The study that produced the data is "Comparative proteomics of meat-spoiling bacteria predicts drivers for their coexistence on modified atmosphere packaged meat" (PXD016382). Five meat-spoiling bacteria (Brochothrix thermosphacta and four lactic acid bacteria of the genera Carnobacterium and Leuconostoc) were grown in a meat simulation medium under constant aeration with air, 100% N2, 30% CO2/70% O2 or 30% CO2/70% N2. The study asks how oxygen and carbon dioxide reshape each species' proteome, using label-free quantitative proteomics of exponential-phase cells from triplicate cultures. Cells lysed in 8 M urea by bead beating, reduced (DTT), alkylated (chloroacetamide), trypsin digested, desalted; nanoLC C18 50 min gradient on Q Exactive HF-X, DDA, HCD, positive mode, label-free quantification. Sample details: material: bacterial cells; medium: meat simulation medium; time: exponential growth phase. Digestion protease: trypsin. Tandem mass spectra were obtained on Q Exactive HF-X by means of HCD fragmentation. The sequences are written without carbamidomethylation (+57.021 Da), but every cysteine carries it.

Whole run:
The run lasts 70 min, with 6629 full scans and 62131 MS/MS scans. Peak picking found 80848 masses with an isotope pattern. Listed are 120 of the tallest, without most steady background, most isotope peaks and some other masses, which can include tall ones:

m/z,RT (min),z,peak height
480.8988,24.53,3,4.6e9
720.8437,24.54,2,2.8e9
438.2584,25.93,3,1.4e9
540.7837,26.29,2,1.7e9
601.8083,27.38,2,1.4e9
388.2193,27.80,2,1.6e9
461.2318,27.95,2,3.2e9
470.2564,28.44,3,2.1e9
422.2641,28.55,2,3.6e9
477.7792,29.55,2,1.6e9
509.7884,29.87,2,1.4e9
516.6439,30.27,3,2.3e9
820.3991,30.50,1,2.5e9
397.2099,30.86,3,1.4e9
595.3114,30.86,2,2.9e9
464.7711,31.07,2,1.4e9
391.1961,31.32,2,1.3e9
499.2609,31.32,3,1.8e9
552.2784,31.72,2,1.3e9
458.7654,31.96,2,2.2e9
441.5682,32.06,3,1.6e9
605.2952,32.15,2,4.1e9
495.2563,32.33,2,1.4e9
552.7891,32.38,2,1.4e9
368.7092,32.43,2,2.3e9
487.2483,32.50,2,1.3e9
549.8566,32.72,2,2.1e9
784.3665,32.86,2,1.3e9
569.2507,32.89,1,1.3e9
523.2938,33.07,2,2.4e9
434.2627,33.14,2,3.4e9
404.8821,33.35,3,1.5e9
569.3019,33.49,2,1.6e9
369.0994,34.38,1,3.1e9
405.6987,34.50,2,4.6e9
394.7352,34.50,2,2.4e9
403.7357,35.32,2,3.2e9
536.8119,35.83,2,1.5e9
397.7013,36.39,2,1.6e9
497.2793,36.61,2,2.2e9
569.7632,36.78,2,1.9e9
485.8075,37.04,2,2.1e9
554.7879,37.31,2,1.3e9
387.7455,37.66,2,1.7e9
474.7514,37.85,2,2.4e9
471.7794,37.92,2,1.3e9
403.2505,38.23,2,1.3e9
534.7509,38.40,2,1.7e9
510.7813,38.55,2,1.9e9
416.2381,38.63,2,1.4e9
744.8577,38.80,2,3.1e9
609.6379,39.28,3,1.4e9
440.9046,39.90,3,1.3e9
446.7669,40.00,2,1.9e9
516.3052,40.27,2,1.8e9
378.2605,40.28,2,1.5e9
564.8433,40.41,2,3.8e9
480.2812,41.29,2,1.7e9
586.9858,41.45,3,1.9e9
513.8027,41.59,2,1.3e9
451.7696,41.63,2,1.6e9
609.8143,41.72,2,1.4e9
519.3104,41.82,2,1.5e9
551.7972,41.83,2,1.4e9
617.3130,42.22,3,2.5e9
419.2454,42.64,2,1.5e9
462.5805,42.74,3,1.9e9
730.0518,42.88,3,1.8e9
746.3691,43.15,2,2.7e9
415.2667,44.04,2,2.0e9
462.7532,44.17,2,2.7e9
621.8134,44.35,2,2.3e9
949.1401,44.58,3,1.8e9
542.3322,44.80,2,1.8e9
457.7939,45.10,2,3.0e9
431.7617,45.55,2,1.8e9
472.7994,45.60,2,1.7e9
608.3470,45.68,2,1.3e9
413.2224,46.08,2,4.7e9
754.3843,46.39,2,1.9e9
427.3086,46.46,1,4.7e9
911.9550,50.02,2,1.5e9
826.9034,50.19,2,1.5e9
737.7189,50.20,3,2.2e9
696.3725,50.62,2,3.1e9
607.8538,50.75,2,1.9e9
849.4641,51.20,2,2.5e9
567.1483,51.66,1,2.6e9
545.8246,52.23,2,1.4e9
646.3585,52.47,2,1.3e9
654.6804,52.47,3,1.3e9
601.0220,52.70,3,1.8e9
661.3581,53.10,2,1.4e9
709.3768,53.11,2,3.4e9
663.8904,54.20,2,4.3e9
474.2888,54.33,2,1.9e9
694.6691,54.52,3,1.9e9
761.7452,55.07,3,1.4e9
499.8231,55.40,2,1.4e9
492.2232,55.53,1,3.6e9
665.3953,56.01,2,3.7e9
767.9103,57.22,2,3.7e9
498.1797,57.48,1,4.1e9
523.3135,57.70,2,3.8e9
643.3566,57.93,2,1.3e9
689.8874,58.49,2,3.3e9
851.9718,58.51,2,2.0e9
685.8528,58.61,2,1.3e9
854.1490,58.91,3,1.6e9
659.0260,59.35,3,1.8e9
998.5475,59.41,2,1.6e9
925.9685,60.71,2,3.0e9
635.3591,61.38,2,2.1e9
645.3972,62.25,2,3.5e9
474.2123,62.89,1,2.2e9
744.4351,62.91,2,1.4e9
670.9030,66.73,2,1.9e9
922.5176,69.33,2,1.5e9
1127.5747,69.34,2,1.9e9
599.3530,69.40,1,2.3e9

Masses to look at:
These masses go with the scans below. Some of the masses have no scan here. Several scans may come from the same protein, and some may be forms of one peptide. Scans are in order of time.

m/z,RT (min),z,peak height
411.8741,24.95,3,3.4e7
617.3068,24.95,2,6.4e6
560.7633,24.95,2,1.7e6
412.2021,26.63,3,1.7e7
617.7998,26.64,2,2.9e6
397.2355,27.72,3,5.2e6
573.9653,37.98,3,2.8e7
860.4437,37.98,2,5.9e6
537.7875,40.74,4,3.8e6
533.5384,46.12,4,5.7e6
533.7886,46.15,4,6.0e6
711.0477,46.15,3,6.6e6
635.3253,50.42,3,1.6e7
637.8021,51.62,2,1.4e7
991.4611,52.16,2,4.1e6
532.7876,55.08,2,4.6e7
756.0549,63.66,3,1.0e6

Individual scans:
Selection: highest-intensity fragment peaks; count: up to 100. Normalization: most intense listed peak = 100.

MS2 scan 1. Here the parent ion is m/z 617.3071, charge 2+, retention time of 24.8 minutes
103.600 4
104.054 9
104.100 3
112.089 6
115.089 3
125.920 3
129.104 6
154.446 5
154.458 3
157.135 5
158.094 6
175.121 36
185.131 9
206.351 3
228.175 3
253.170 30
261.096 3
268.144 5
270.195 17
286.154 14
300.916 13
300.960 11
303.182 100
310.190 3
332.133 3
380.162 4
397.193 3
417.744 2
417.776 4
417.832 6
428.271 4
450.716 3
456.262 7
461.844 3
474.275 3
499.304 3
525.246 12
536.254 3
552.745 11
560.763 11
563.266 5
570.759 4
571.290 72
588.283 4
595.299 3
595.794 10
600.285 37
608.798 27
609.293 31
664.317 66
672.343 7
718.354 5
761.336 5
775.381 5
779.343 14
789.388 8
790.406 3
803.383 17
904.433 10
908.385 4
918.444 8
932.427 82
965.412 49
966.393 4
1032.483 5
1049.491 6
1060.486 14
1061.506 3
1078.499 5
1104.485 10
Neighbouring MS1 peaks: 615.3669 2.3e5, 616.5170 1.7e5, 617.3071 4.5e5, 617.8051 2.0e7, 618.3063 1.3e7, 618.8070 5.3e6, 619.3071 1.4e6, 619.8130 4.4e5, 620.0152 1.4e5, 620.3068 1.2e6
Peak identities:
mz,ion
175.121,y1 +R
718.354,y6
789.388,y7 +A
918.444,y8 +E
1049.491,y9 +M
525.246,y9^2
560.763,y10^2 +A
185.131,b2 +IA
158.094,y1-17
286.154,y2-18
450.716,y8-18^2
157.135,a2
608.798,parent-17^2
104.054,Imm-M
112.089,Imm-R-17
Leading candidate: IAMEANGDKER (confidence 90%)
Probably mixed in: LRGEDTMEQR, 2+, precursor 617.80. Ions: b2 270.195, y2 303.182, b4 456.262, y4 563.266, b5 571.290, y5 664.317, b6 672.343, y6 779.343, b7 803.383, y7 908.385, b8 932.427, y8 965.412, b9 1060.486

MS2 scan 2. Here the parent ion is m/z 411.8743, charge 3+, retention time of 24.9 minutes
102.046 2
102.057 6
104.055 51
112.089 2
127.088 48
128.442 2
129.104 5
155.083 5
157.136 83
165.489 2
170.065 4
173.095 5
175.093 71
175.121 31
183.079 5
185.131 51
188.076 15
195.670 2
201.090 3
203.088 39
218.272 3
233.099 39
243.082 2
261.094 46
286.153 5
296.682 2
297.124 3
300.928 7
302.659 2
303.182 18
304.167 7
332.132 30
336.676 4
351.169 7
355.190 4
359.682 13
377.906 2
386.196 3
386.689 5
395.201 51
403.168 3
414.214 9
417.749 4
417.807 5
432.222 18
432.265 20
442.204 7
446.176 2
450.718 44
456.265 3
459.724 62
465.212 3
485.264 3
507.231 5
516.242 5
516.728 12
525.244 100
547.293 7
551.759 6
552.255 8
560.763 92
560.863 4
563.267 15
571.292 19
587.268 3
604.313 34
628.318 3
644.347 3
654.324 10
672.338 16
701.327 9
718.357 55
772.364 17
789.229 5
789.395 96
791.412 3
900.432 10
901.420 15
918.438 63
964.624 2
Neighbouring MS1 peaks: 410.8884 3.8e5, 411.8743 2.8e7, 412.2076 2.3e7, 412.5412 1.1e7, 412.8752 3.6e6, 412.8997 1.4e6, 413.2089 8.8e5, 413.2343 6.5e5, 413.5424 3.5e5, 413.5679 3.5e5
The same neutral mass as scan 1, at another charge and at about the same time. Shared peaks include that scan's b2, y1, y6, y7, y8, y9^2 and y10^2.
Peak identities:
mz,ion
175.121,y1 +R
304.167,y2 +E
432.265,y3 +K
547.293,y4 +D
604.313,y5 +G
302.659,y5^2
718.357,y6 +N
359.682,y6^2
789.395,y7 +A
395.201,y7^2
918.438,y8 +E
459.724,y8^2
525.244,y9^2 +M
560.763,y10^2 +A
185.131,b2 +IA
286.153,y2-18
701.327,y6-17
351.169,y6-17^2
772.364,y7-17
386.196,y7-18^2
386.689,y7-17^2
900.432,y8-18
901.420,y8-17
450.718,y8-18^2
516.242,y9-18^2
516.728,y9-17^2
551.759,y10-18^2
552.255,y10-17^2
157.136,a2
173.095,internal EA-28
175.093,internal AM-28
183.079,internal EA-18
201.090,internal EA
203.088,internal AM
233.099,internal ME-28
243.082,internal ME-18
261.094,internal ME
332.132,internal AME
403.168,internal AMEA
446.176,internal MEAN
102.057,Imm-E
104.055,Imm-M
112.089,Imm-R-17
Leading candidate: IAMEANGDKER (confidence 99%)
Probably mixed in: LRGEDTMEQR, 3+, precursor 412.21. Ions: y2 303.182, b4 456.265, y4 563.267, b5 571.292, b6 672.338

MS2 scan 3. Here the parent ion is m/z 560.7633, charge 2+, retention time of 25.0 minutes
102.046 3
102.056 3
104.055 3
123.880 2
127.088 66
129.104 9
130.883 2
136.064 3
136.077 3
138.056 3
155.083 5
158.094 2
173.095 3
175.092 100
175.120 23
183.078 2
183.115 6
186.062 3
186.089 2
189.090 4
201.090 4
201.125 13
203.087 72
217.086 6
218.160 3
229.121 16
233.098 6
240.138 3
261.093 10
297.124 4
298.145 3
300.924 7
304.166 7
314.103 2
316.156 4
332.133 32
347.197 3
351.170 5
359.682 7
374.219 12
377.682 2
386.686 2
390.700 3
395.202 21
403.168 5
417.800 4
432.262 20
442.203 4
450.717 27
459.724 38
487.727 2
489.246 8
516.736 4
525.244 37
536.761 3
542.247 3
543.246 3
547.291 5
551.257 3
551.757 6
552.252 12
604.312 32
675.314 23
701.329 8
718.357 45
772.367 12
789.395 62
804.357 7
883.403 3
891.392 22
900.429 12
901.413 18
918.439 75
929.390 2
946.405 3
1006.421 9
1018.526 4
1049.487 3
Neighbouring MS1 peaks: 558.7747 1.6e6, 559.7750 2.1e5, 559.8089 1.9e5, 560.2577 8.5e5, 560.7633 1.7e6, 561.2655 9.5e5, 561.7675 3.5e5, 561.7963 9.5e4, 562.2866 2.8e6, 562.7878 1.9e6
Against scan 1, the neutral mass is about 113.09 Da lighter. The peaks in common include scan 1's y1, y6, y7, y8, y9 and y9^2.
Peak identities:
mz,ion
175.120,y1 +R
304.166,y2 +E
432.262,y3 +K
547.291,y4 +D
604.312,y5 +G
718.357,y6 +N
359.682,y6^2
789.395,y7 +A
395.202,y7^2
918.439,y8 +E
459.724,y8^2
1049.487,y9 +M
525.244,y9^2
203.087,b2 +AM
332.133,b3 +E
403.168,b4 +A
946.405,b9
158.094,y1-17
701.329,y6-17
351.170,y6-17^2
772.367,y7-17
386.686,y7-17^2
900.429,y8-18
901.413,y8-17
450.717,y8-18^2
516.736,y9-17^2
175.092,a2
551.757,parent-18^2
552.252,parent-17^2
173.095,internal EA-28
183.078,internal EA-18
186.089,internal AN
201.090,internal EA
233.098,internal ME-28
261.093,internal ME
102.056,Imm-E
104.055,Imm-M
Leading candidate: AMEANGDKER (confidence 99%)

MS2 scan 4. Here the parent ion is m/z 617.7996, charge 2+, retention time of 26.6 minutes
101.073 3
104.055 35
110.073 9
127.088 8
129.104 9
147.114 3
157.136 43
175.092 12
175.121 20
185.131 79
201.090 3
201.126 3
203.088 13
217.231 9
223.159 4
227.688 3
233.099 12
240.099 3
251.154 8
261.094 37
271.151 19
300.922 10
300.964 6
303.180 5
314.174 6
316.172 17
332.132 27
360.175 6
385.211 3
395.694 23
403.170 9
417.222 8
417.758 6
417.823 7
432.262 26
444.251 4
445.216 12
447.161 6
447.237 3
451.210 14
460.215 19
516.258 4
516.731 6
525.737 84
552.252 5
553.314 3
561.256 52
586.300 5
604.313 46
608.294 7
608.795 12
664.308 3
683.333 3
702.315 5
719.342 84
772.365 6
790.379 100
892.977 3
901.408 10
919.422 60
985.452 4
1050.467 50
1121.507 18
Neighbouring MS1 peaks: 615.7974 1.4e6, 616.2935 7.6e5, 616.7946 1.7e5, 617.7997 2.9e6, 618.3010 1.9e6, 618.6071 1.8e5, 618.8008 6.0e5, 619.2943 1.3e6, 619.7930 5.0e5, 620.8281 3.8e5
Compared with scan 2, this peptide measures about 0.98 Da heavier. Recurring here: that scan's b2, y1, y3 and y5. Moved by the same mass, divided by the ion's charge: scan 2's y6 to 719.342, y6^2 to 360.175, y7 to 790.379, y7^2 to 395.694, y8 to 919.422.
Peak identities:
mz,ion
175.121,y1 +R
432.262,y3 +KE
604.313,y5 +GD
719.342,y6 +N[Deamidated]
360.175,y6^2
790.379,y7 +A
395.694,y7^2
919.422,y8 +E
460.215,y8^2
1050.467,y9 +M
525.737,y9^2
1121.507,y10 +A
561.256,y10^2
185.131,b2 +IA
316.172,b3 +M
445.216,b4 +E
516.258,b5 +A
586.300,y5-18
702.315,y6-17
772.365,y7-18
901.408,y8-18
451.210,y8-18^2
516.731,y9-18^2
552.252,y10-18^2
157.136,a2
417.222,a4
608.795,parent-18^2
175.092,internal AM-28
201.090,internal EA
203.088,internal AM
233.099,internal ME-28
261.094,internal ME
332.132,internal AME
403.170,internal AMEA
447.161,internal MEAN[Deamidated]
104.055,Imm-M
Leading candidate: IAMEAN[Deamidated]GDKER (confidence 99%)

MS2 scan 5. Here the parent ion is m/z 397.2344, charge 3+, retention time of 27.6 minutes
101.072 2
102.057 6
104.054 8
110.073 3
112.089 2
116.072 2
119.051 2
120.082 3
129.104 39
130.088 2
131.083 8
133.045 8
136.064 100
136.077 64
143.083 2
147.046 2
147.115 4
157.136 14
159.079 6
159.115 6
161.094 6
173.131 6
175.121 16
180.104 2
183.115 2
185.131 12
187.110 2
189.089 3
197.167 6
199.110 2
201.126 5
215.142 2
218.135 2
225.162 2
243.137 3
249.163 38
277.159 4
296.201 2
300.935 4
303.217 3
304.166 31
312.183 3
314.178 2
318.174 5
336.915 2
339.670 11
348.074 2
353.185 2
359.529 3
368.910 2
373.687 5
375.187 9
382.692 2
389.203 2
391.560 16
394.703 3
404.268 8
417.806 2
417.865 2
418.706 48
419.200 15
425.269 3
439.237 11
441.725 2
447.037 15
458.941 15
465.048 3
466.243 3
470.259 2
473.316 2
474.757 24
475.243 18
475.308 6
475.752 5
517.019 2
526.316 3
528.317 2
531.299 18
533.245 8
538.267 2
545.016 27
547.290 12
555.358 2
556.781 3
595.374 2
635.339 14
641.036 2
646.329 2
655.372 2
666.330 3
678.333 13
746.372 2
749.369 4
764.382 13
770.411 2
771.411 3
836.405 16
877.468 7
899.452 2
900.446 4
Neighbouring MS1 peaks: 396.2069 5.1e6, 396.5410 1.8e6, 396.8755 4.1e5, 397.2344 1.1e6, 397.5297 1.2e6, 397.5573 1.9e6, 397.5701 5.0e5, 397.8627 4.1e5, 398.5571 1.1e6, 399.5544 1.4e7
Peak identities:
mz,ion
175.121,y1 +R
303.217,y2 +K
404.268,y3 +T
475.308,y4 +A
635.339,y5 +C
318.174,y5^2
764.382,y6 +E
382.692,y6^2
877.468,y7 +L
439.237,y7^2
474.757,y8^2 +A
531.299,y9^2 +L
555.358,b5
746.372,y6-18
373.687,y6-18^2
466.243,y8-17^2
225.162,b2-17
296.201,b3-17
391.560,parent-17^3
102.057,Imm-E
112.089,Imm-R-17
133.045,Imm-C(cam)
Leading candidate: KLALECATKR (confidence 99%)

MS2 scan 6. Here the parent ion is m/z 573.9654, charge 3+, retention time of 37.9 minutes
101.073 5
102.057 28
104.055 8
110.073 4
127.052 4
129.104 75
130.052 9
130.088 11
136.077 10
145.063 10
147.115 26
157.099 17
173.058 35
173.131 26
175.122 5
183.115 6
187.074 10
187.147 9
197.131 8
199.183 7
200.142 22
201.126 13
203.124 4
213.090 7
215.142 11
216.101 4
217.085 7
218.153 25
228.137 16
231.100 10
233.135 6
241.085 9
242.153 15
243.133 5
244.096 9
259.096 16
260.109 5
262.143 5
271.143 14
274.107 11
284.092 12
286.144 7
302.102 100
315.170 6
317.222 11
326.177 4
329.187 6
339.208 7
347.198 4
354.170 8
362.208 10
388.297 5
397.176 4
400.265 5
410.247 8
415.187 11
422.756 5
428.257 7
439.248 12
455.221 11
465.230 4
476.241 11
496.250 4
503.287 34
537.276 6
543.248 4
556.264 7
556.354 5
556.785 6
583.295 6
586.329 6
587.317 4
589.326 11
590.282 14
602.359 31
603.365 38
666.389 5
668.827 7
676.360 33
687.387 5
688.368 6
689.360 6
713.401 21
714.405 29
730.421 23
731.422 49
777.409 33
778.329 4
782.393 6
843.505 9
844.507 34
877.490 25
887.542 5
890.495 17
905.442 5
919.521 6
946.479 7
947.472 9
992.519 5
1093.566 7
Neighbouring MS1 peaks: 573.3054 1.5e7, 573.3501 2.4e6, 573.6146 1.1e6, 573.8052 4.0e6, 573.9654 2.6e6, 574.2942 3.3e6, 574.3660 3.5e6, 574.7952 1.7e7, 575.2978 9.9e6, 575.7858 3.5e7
Peak identities:
mz,ion
147.115,y1 +K
388.297,y3 +LK
666.389,y5 +YD
877.490,y7 +PN
439.248,y7^2
992.519,y8 +D
1093.566,y9 +T
668.827,y11^2 +NE
782.393,y13^2 +NL
157.099,b2 +GV
271.143,b3 +N
130.088,y1-17
129.104,a2
102.057,Imm-E
136.077,Imm-Y
Leading candidate: GVNLNETDPNYDLKK (confidence 99%)

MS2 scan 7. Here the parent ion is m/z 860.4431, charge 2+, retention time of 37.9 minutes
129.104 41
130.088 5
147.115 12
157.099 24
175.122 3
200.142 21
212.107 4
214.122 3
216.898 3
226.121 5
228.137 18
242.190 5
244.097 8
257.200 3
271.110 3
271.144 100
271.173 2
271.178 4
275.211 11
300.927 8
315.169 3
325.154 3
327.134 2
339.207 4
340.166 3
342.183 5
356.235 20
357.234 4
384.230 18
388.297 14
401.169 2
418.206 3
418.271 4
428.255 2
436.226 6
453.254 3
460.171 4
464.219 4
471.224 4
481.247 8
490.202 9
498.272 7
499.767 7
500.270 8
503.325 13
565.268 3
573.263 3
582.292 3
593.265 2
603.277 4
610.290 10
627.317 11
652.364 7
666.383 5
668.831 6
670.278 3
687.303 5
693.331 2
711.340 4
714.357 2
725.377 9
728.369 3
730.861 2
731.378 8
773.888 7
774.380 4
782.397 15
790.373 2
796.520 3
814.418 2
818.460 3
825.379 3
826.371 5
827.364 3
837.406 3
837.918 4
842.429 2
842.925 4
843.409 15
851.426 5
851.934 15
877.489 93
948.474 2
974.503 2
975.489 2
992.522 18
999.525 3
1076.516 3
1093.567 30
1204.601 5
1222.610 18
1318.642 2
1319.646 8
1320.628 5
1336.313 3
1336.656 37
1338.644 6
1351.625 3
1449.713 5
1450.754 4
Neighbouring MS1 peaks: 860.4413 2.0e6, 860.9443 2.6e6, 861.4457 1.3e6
The same neutral mass as scan 6, at another charge and at about the same time. Recurring here: scan 6's b3, y1, y3, y7, y8, y9, y11^2 and y13^2.
Peak identities:
mz,ion
147.115,y1 +K
275.211,y2 +K
388.297,y3 +L
503.325,y4 +D
877.489,y7 +PNY
992.522,y8 +D
1093.567,y9 +T
1222.610,y10 +E
1336.656,y11 +N
668.831,y11^2
725.377,y12^2 +L
782.397,y13^2 +N
157.099,b2 +GV
271.144,b3 +N
384.230,b4 +L
498.272,b5 +N
627.317,b6 +E
728.369,b7 +T
130.088,y1-17
257.200,y2-18
974.503,y8-18
975.489,y8-17
1204.601,y10-18
1318.642,y11-18
773.888,y13-17^2
481.247,b5-17
610.290,b6-17
711.340,b7-17
825.379,b8-18
826.371,b8-17
129.104,a2
356.235,a4
851.934,parent-17^2
200.142,internal NL-28
212.107,internal PN
214.122,internal VN
228.137,internal NL
242.190,internal LK
244.097,internal NE
327.134,internal DPN
342.183,internal NLN
460.171,internal NETD
471.224,internal NLNE
490.202,internal DPNY
731.378,internal PNYDLK
Leading candidate: GVNLNETDPNYDLKK (confidence 99%)

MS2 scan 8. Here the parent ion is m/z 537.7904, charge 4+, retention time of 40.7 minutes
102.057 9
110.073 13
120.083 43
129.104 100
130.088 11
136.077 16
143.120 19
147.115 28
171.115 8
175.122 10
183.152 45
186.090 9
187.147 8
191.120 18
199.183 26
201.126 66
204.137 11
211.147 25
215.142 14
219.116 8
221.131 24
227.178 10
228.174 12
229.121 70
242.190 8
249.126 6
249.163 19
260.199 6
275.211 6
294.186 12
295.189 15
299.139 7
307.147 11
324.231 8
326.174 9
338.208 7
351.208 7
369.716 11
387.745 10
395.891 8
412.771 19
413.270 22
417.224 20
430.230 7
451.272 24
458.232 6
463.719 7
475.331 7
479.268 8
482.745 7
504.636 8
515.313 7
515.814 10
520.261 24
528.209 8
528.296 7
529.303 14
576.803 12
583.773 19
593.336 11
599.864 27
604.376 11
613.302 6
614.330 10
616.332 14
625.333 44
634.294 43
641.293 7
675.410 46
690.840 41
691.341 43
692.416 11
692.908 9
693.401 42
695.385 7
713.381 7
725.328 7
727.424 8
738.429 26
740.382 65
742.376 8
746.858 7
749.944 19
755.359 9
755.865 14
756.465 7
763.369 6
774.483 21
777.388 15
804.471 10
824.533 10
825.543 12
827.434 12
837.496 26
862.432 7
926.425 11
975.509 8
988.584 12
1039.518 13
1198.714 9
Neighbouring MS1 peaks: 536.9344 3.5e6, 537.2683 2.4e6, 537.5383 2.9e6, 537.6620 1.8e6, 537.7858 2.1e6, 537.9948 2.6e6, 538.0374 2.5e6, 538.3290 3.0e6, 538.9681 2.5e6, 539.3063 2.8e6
Peak identities:
mz,ion
147.115,y1 +K
204.137,y2 +G
351.208,y3 +F
479.268,y5 +GA
616.332,y6 +H
763.369,y7 +M[Oxidation]
926.425,y8 +Y
463.719,y8^2
1039.518,y9 +L
520.261,y9^2
576.803,y10^2 +I
625.333,y11^2 +P
417.224,y11^3
228.174,b2 +VK
529.303,b5 +EAT
827.434,b8 +PSN
129.104,y1-18
130.088,y1-17
862.432,y8-64
593.336,y11-64^2
211.147,b2-17
695.385,b7-18
299.139,internal PSN
324.231,internal PIL
102.057,Imm-E
110.073,Imm-H
120.083,Imm-F
136.077,Imm-Y
Leading candidate: VKEATPSNAPILYM[Oxidation]HGAFGK isolated at M+1 (confidence 99%)

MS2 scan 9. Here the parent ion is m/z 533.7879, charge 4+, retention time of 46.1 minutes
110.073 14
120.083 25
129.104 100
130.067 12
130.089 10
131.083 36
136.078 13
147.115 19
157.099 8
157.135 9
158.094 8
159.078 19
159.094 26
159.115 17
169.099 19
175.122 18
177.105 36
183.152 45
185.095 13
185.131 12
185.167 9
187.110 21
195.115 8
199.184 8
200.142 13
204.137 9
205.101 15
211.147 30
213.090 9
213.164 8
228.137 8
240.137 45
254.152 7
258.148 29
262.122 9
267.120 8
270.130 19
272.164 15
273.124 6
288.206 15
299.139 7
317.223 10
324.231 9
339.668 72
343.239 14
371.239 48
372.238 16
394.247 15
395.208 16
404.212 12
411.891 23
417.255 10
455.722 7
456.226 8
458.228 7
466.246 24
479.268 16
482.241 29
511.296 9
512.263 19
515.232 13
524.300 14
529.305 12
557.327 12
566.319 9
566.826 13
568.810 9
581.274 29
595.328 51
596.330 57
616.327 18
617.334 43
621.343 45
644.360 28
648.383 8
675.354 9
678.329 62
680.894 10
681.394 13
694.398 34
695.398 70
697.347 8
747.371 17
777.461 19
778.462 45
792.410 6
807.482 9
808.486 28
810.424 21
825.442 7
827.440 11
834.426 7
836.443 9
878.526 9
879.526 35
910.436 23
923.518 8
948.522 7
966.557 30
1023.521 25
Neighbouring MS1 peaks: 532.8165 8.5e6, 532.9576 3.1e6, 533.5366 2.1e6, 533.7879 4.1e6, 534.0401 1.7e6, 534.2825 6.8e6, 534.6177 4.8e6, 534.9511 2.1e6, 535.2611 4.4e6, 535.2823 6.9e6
Peak identities:
mz,ion
147.115,y1 +K
204.137,y2 +G
479.268,y5 +GAF
240.137,y5^2
616.327,y6 +H
747.371,y7 +M
910.436,y8 +Y
455.722,y8^2
1023.521,y9 +L
512.263,y9^2
568.810,y10^2 +I
617.334,y11^2 +P
411.891,y11^3
529.305,b5
827.440,b8 +PSN
129.104,y1-18
130.089,y1-17
187.110,y2-17
211.147,b2-17
511.296,b5-18
273.124,internal SNA
299.139,internal PSN
324.231,internal PIL
110.073,Imm-H
120.083,Imm-F
136.078,Imm-Y
456.226,y8^2 iso1
Leading candidate: VKEATPSNAPILYMHGAFGK isolated at M+1 (confidence 98%)

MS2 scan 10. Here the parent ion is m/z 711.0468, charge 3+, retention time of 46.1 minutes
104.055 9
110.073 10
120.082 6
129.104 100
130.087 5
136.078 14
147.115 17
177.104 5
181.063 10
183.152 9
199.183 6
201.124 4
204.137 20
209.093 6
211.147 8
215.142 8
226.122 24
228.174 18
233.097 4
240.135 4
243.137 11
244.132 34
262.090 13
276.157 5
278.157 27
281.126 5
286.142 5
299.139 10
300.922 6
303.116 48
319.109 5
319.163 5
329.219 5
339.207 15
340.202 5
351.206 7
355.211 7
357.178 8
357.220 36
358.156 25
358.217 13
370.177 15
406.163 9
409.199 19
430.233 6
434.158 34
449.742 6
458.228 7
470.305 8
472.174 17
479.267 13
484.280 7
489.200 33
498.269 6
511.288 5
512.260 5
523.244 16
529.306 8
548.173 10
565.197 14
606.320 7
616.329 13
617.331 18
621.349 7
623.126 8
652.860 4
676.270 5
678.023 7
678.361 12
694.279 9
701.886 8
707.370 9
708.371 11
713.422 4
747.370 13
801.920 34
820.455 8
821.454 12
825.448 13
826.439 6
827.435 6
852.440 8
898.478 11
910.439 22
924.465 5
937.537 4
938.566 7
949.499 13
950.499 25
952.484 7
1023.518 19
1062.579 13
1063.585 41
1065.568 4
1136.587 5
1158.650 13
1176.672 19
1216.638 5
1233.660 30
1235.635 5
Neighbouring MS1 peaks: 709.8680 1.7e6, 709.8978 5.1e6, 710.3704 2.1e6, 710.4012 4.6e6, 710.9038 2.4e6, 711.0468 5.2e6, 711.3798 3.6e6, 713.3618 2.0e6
Peak identities:
mz,ion
147.115,y1 +K
204.137,y2 +G
351.206,y3 +F
479.267,y5 +GA
240.135,y5^2
616.329,y6 +H
747.370,y7 +M
910.439,y8 +Y
1023.518,y9 +L
512.260,y9^2
1233.660,y11 +PI
617.331,y11^2
652.860,y12^2 +A
801.920,y15^2 +PSN
852.440,y16^2 +T
952.484,y18^2 +EA
678.023,y19^3 +K
228.174,b2 +VK
357.220,b3 +E
529.306,b5 +AT
827.435,b8 +PSN
898.478,b9 +A
449.742,b9^2
498.269,b10^2 +P
129.104,y1-18
130.087,y1-17
1216.638,y11-17
211.147,b2-17
339.207,b3-18
511.288,b5-18
329.219,a3
281.126,internal PSN-18
286.142,internal TPS
299.139,internal PSN
370.177,internal PSNA
430.233,internal KEAT
489.200,internal YMHG
104.055,Imm-M
110.073,Imm-H
120.082,Imm-F
136.078,Imm-Y
678.361,y19^3 iso1
Leading candidate: VKEATPSNAPILYMHGAFGK (confidence 99%)

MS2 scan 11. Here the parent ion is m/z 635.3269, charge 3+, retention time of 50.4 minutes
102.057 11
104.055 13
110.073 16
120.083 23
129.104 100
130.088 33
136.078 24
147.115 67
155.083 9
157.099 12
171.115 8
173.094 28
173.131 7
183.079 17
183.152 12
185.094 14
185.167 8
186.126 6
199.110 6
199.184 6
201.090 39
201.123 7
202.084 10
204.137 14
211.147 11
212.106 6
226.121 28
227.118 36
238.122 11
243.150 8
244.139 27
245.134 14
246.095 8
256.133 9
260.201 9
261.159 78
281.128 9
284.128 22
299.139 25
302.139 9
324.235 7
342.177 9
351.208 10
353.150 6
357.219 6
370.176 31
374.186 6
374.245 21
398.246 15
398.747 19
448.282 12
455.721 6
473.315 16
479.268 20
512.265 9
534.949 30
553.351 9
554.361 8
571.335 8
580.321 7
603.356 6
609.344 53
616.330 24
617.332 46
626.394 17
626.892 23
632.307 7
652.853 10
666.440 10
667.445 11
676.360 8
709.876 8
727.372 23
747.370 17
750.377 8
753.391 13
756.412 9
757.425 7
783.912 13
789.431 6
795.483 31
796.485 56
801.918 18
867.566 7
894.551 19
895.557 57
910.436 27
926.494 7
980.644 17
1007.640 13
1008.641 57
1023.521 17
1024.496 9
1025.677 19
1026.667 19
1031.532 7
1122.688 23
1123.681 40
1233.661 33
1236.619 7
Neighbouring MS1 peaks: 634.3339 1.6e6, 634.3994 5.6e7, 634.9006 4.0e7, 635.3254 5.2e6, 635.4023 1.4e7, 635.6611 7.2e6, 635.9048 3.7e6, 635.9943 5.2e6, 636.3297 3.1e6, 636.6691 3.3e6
Against scan 10, this peptide measures about 227.16 Da lighter. The peaks in common include scan 10's y7, y8, y9, y9^2, y11, y11^2, y12^2 and y15^2. Moved by the same mass: scan 10's b5 to 302.139 (b3 here).
Peak identities:
mz,ion
147.115,y1 +K
204.137,y2 +G
351.208,y3 +F
479.268,y5 +GA
616.330,y6 +H
747.370,y7 +M
374.186,y7^2
910.436,y8 +Y
455.721,y8^2
1023.521,y9 +L
512.265,y9^2
1233.661,y11 +PI
617.332,y11^2
652.853,y12^2 +A
709.876,y13^2 +N
753.391,y14^2 +S
801.918,y15^2 +P
534.949,y15^3
201.090,b2 +EA
302.139,b3 +T
129.104,y1-18
130.088,y1-17
186.126,y2-18
183.079,b2-18
284.128,b3-18
102.057,a1
173.094,a2
281.128,internal PSN-18
299.139,internal PSN
324.235,internal PIL
370.176,internal PSNA
104.055,Imm-M
110.073,Imm-H
120.083,Imm-F
136.078,Imm-Y
Leading candidate: EATPSNAPILYMHGAFGK (confidence 99%)

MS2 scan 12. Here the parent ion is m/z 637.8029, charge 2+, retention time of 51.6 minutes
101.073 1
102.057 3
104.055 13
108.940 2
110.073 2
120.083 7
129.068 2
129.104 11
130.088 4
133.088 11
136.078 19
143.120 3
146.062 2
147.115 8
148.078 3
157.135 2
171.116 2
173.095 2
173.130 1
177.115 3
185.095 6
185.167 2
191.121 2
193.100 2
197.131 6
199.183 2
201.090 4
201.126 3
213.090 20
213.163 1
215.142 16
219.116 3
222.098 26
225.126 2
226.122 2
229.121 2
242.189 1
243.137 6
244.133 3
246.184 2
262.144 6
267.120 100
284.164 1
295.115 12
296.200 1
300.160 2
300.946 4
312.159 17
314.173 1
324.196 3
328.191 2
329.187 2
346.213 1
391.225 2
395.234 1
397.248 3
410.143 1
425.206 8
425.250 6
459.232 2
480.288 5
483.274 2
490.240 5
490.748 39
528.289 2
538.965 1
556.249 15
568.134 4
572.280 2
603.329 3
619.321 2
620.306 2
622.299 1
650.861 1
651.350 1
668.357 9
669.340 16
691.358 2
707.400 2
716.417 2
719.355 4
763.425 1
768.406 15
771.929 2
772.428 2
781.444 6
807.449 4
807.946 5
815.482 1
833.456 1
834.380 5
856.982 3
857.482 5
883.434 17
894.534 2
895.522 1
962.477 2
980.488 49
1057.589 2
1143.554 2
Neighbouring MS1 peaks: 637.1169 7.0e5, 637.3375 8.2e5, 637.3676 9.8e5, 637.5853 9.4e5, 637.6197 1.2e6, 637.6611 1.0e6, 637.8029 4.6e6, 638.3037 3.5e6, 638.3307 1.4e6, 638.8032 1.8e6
Peak identities:
mz,ion
147.115,y1 +K
262.144,y2 +D
425.206,y3 +Y
556.249,y4 +M
669.340,y5 +L
768.406,y6 +V
883.434,y7 +D
980.488,y8 +P
490.748,y8^2
1143.554,y9 +Y
572.280,y9^2
295.115,b2 +MY
719.355,b6
129.104,y1-18
130.088,y1-17
244.133,y2-18
962.477,y8-18
267.120,a2
691.358,a6
185.095,internal PD-28
185.167,internal VL-28
213.090,internal PD
213.163,internal VL
312.159,internal PDV
328.191,internal DVL
410.143,internal MYD
459.232,internal DVLM
104.055,Imm-M
136.078,Imm-Y
Leading candidate: MYPDVLMYDK (confidence 99%)

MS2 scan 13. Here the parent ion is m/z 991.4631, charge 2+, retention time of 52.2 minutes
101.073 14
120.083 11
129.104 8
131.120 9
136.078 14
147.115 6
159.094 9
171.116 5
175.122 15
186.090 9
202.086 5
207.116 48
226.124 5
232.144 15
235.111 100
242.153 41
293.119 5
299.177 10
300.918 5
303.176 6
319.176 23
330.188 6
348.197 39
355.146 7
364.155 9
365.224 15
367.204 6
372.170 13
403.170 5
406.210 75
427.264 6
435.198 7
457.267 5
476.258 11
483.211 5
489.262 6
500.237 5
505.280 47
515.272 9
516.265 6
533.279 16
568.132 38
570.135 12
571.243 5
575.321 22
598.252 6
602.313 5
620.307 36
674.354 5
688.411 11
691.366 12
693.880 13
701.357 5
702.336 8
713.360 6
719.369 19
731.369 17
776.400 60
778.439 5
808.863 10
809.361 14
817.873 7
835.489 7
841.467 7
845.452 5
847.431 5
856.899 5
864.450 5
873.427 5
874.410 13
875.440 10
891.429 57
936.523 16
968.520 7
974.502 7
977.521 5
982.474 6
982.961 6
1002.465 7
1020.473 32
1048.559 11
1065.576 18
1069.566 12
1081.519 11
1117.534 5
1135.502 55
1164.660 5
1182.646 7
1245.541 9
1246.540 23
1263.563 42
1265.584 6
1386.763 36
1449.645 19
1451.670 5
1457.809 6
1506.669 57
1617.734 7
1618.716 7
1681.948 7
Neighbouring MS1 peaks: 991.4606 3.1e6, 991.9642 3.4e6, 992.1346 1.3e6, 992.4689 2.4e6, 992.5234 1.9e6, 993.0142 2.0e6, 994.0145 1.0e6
Peak identities:
mz,ion
175.122,y1 +R
232.144,y2 +G
319.176,y3 +S
406.210,y4 +S
505.280,y5 +V
620.307,y6 +D
776.400,y8 +GV
891.429,y9 +N[Deamidated]
1020.473,y10 +E
1135.502,y11 +D
1263.563,y12 +Q
1449.645,y13 +W
1506.669,y14 +G
817.873,y15^2 +Q
874.410,y16^2 +L
235.111,b2 +SF
348.197,b3 +L
476.258,b4 +Q
533.279,b5 +G
1002.465,y10-18
1246.540,y12-17
808.863,y15-18^2
809.361,y15-17^2
330.188,b3-18
515.272,b5-18
701.357,b6-18
702.336,b6-17
1245.541,b11-18
207.116,a2
186.090,internal QG
242.153,internal LQ
299.177,internal LQG
372.170,internal QGW
101.073,Imm-Q
120.083,Imm-F
159.094,Imm-W
Leading candidate: SFLQGWQDEN[Deamidated]GVDVSSGR (confidence 99%)

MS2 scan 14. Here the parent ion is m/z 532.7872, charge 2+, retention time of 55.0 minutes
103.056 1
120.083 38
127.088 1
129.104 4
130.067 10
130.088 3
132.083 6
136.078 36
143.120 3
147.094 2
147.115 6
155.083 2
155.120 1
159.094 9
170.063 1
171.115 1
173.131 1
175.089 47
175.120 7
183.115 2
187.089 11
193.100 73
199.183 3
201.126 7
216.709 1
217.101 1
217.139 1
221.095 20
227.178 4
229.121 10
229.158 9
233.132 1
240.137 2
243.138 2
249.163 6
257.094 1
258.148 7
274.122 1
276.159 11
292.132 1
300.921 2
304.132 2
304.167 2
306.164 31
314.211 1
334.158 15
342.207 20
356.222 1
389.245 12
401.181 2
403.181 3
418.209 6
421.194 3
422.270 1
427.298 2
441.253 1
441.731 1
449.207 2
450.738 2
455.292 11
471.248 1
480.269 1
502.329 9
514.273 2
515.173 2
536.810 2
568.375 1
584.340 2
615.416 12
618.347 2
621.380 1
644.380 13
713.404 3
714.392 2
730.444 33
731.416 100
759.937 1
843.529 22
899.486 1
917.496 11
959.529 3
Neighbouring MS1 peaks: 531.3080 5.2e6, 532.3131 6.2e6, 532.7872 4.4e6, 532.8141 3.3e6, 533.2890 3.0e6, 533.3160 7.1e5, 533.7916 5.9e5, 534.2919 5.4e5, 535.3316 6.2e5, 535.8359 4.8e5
Peak identities:
mz,ion
175.120,y1 +R
304.167,y2 +E
418.209,y3 +N
644.380,y5 +LL
731.416,y6 +S
917.496,y7 +W
334.158,b2 +FW
421.194,b3 +S
401.181,y3-17
514.273,y4-17
713.404,y6-18
714.392,y6-17
899.486,y7-18
450.738,y7-17^2
403.181,b3-18
306.164,a2
314.211,internal SLL
120.083,Imm-F
159.094,Imm-W
Leading candidate: FWSLLNER (confidence 99%)
Probably mixed in: GYIDILIEK, 2+, precursor 532.31. Ions: y1 147.115, b2 221.095, y2 276.159, y3 389.245, b4 449.207, y4 502.329, y5 615.416, y6 730.444, y7 843.529

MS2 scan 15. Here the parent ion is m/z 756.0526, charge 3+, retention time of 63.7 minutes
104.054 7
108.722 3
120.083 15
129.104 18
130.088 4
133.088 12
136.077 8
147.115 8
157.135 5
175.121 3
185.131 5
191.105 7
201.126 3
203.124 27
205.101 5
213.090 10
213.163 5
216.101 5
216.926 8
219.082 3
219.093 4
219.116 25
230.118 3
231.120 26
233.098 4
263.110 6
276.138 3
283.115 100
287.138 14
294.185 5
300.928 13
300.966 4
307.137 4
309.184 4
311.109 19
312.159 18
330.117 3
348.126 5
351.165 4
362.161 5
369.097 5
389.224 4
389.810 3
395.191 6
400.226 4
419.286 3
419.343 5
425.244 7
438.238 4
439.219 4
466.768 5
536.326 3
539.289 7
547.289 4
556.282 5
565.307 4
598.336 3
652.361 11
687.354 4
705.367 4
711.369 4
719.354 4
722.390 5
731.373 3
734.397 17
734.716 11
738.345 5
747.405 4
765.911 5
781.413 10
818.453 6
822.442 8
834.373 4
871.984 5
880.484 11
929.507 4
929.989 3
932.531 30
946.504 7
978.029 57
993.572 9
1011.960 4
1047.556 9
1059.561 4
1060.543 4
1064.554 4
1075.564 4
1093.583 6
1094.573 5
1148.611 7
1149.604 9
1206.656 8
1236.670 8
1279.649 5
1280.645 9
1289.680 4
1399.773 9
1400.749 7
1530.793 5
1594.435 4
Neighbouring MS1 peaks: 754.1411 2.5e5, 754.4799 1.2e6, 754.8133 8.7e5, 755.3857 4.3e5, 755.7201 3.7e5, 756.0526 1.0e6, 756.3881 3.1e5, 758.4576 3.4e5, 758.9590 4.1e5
Peak identities:
mz,ion
147.115,y1 +K
294.185,y2 +F
438.238,y4 +GS
539.289,y5 +T
652.361,y6 +L
781.413,y7 +E
880.484,y8 +V
993.572,y9 +L
1236.670,y11 +DK
1399.773,y12 +Y
1530.793,y13 +M
765.911,y13^2
822.442,y14^2 +L
871.984,y15^2 +V
929.507,y16^2 +D
978.029,y17^2 +P
1059.561,y18^2 +Y
311.109,b2 +M[Oxidation]Y
129.104,y1-18
130.088,y1-17
283.115,a2
312.159,internal PDV
425.244,internal PDVL
556.282,internal PDVLM
719.354,internal PDVLMY
104.054,Imm-M
120.083,Imm-F
136.077,Imm-Y
Leading candidate: M[Oxidation]YPDVLMYDKLVELTGSFK isolated at M+1 (confidence 99%)

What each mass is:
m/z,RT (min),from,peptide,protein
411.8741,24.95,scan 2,IAMEANGDKER,nrdD
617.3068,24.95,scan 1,IAMEANGDKER,nrdD
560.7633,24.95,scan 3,AMEANGDKER,nrdD
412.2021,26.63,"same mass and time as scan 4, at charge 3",IAMEAN[Deamidated]GDKER,nrdD
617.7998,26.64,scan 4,IAMEAN[Deamidated]GDKER,nrdD
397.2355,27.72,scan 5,KLALECATKR,nrdD
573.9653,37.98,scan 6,GVNLNETDPNYDLKK,nrdD
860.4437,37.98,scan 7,GVNLNETDPNYDLKK,nrdD
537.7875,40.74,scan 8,VKEATPSNAPILYM[Oxidation]HGAFGK isolated at M+1,nrdD
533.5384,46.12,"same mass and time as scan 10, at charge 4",VKEATPSNAPILYMHGAFGK,nrdD
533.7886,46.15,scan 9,VKEATPSNAPILYMHGAFGK isolated at M+1,nrdD
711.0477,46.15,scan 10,VKEATPSNAPILYMHGAFGK,nrdD
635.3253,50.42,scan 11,EATPSNAPILYMHGAFGK,nrdD
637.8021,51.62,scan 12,MYPDVLMYDK,nrdD
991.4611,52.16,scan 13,SFLQGWQDEN[Deamidated]GVDVSSGR,nrdD
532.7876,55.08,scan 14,FWSLLNER,nrdD
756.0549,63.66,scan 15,M[Oxidation]YPDVLMYDKLVELTGSFK isolated at M+1,nrdD

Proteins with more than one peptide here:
- Scans 1, 2, 3, 4, 5, 6, 7, 8, 9, 10, 11, 12, 13, 14 and 15: 10 peptides of Anaerobic ribonucleoside-triphosphate reductase (nrdD, A0AAW9K2U6). These scans cover residues 361-403, 410-427, 440-458 and 473-492 of its 730 residues.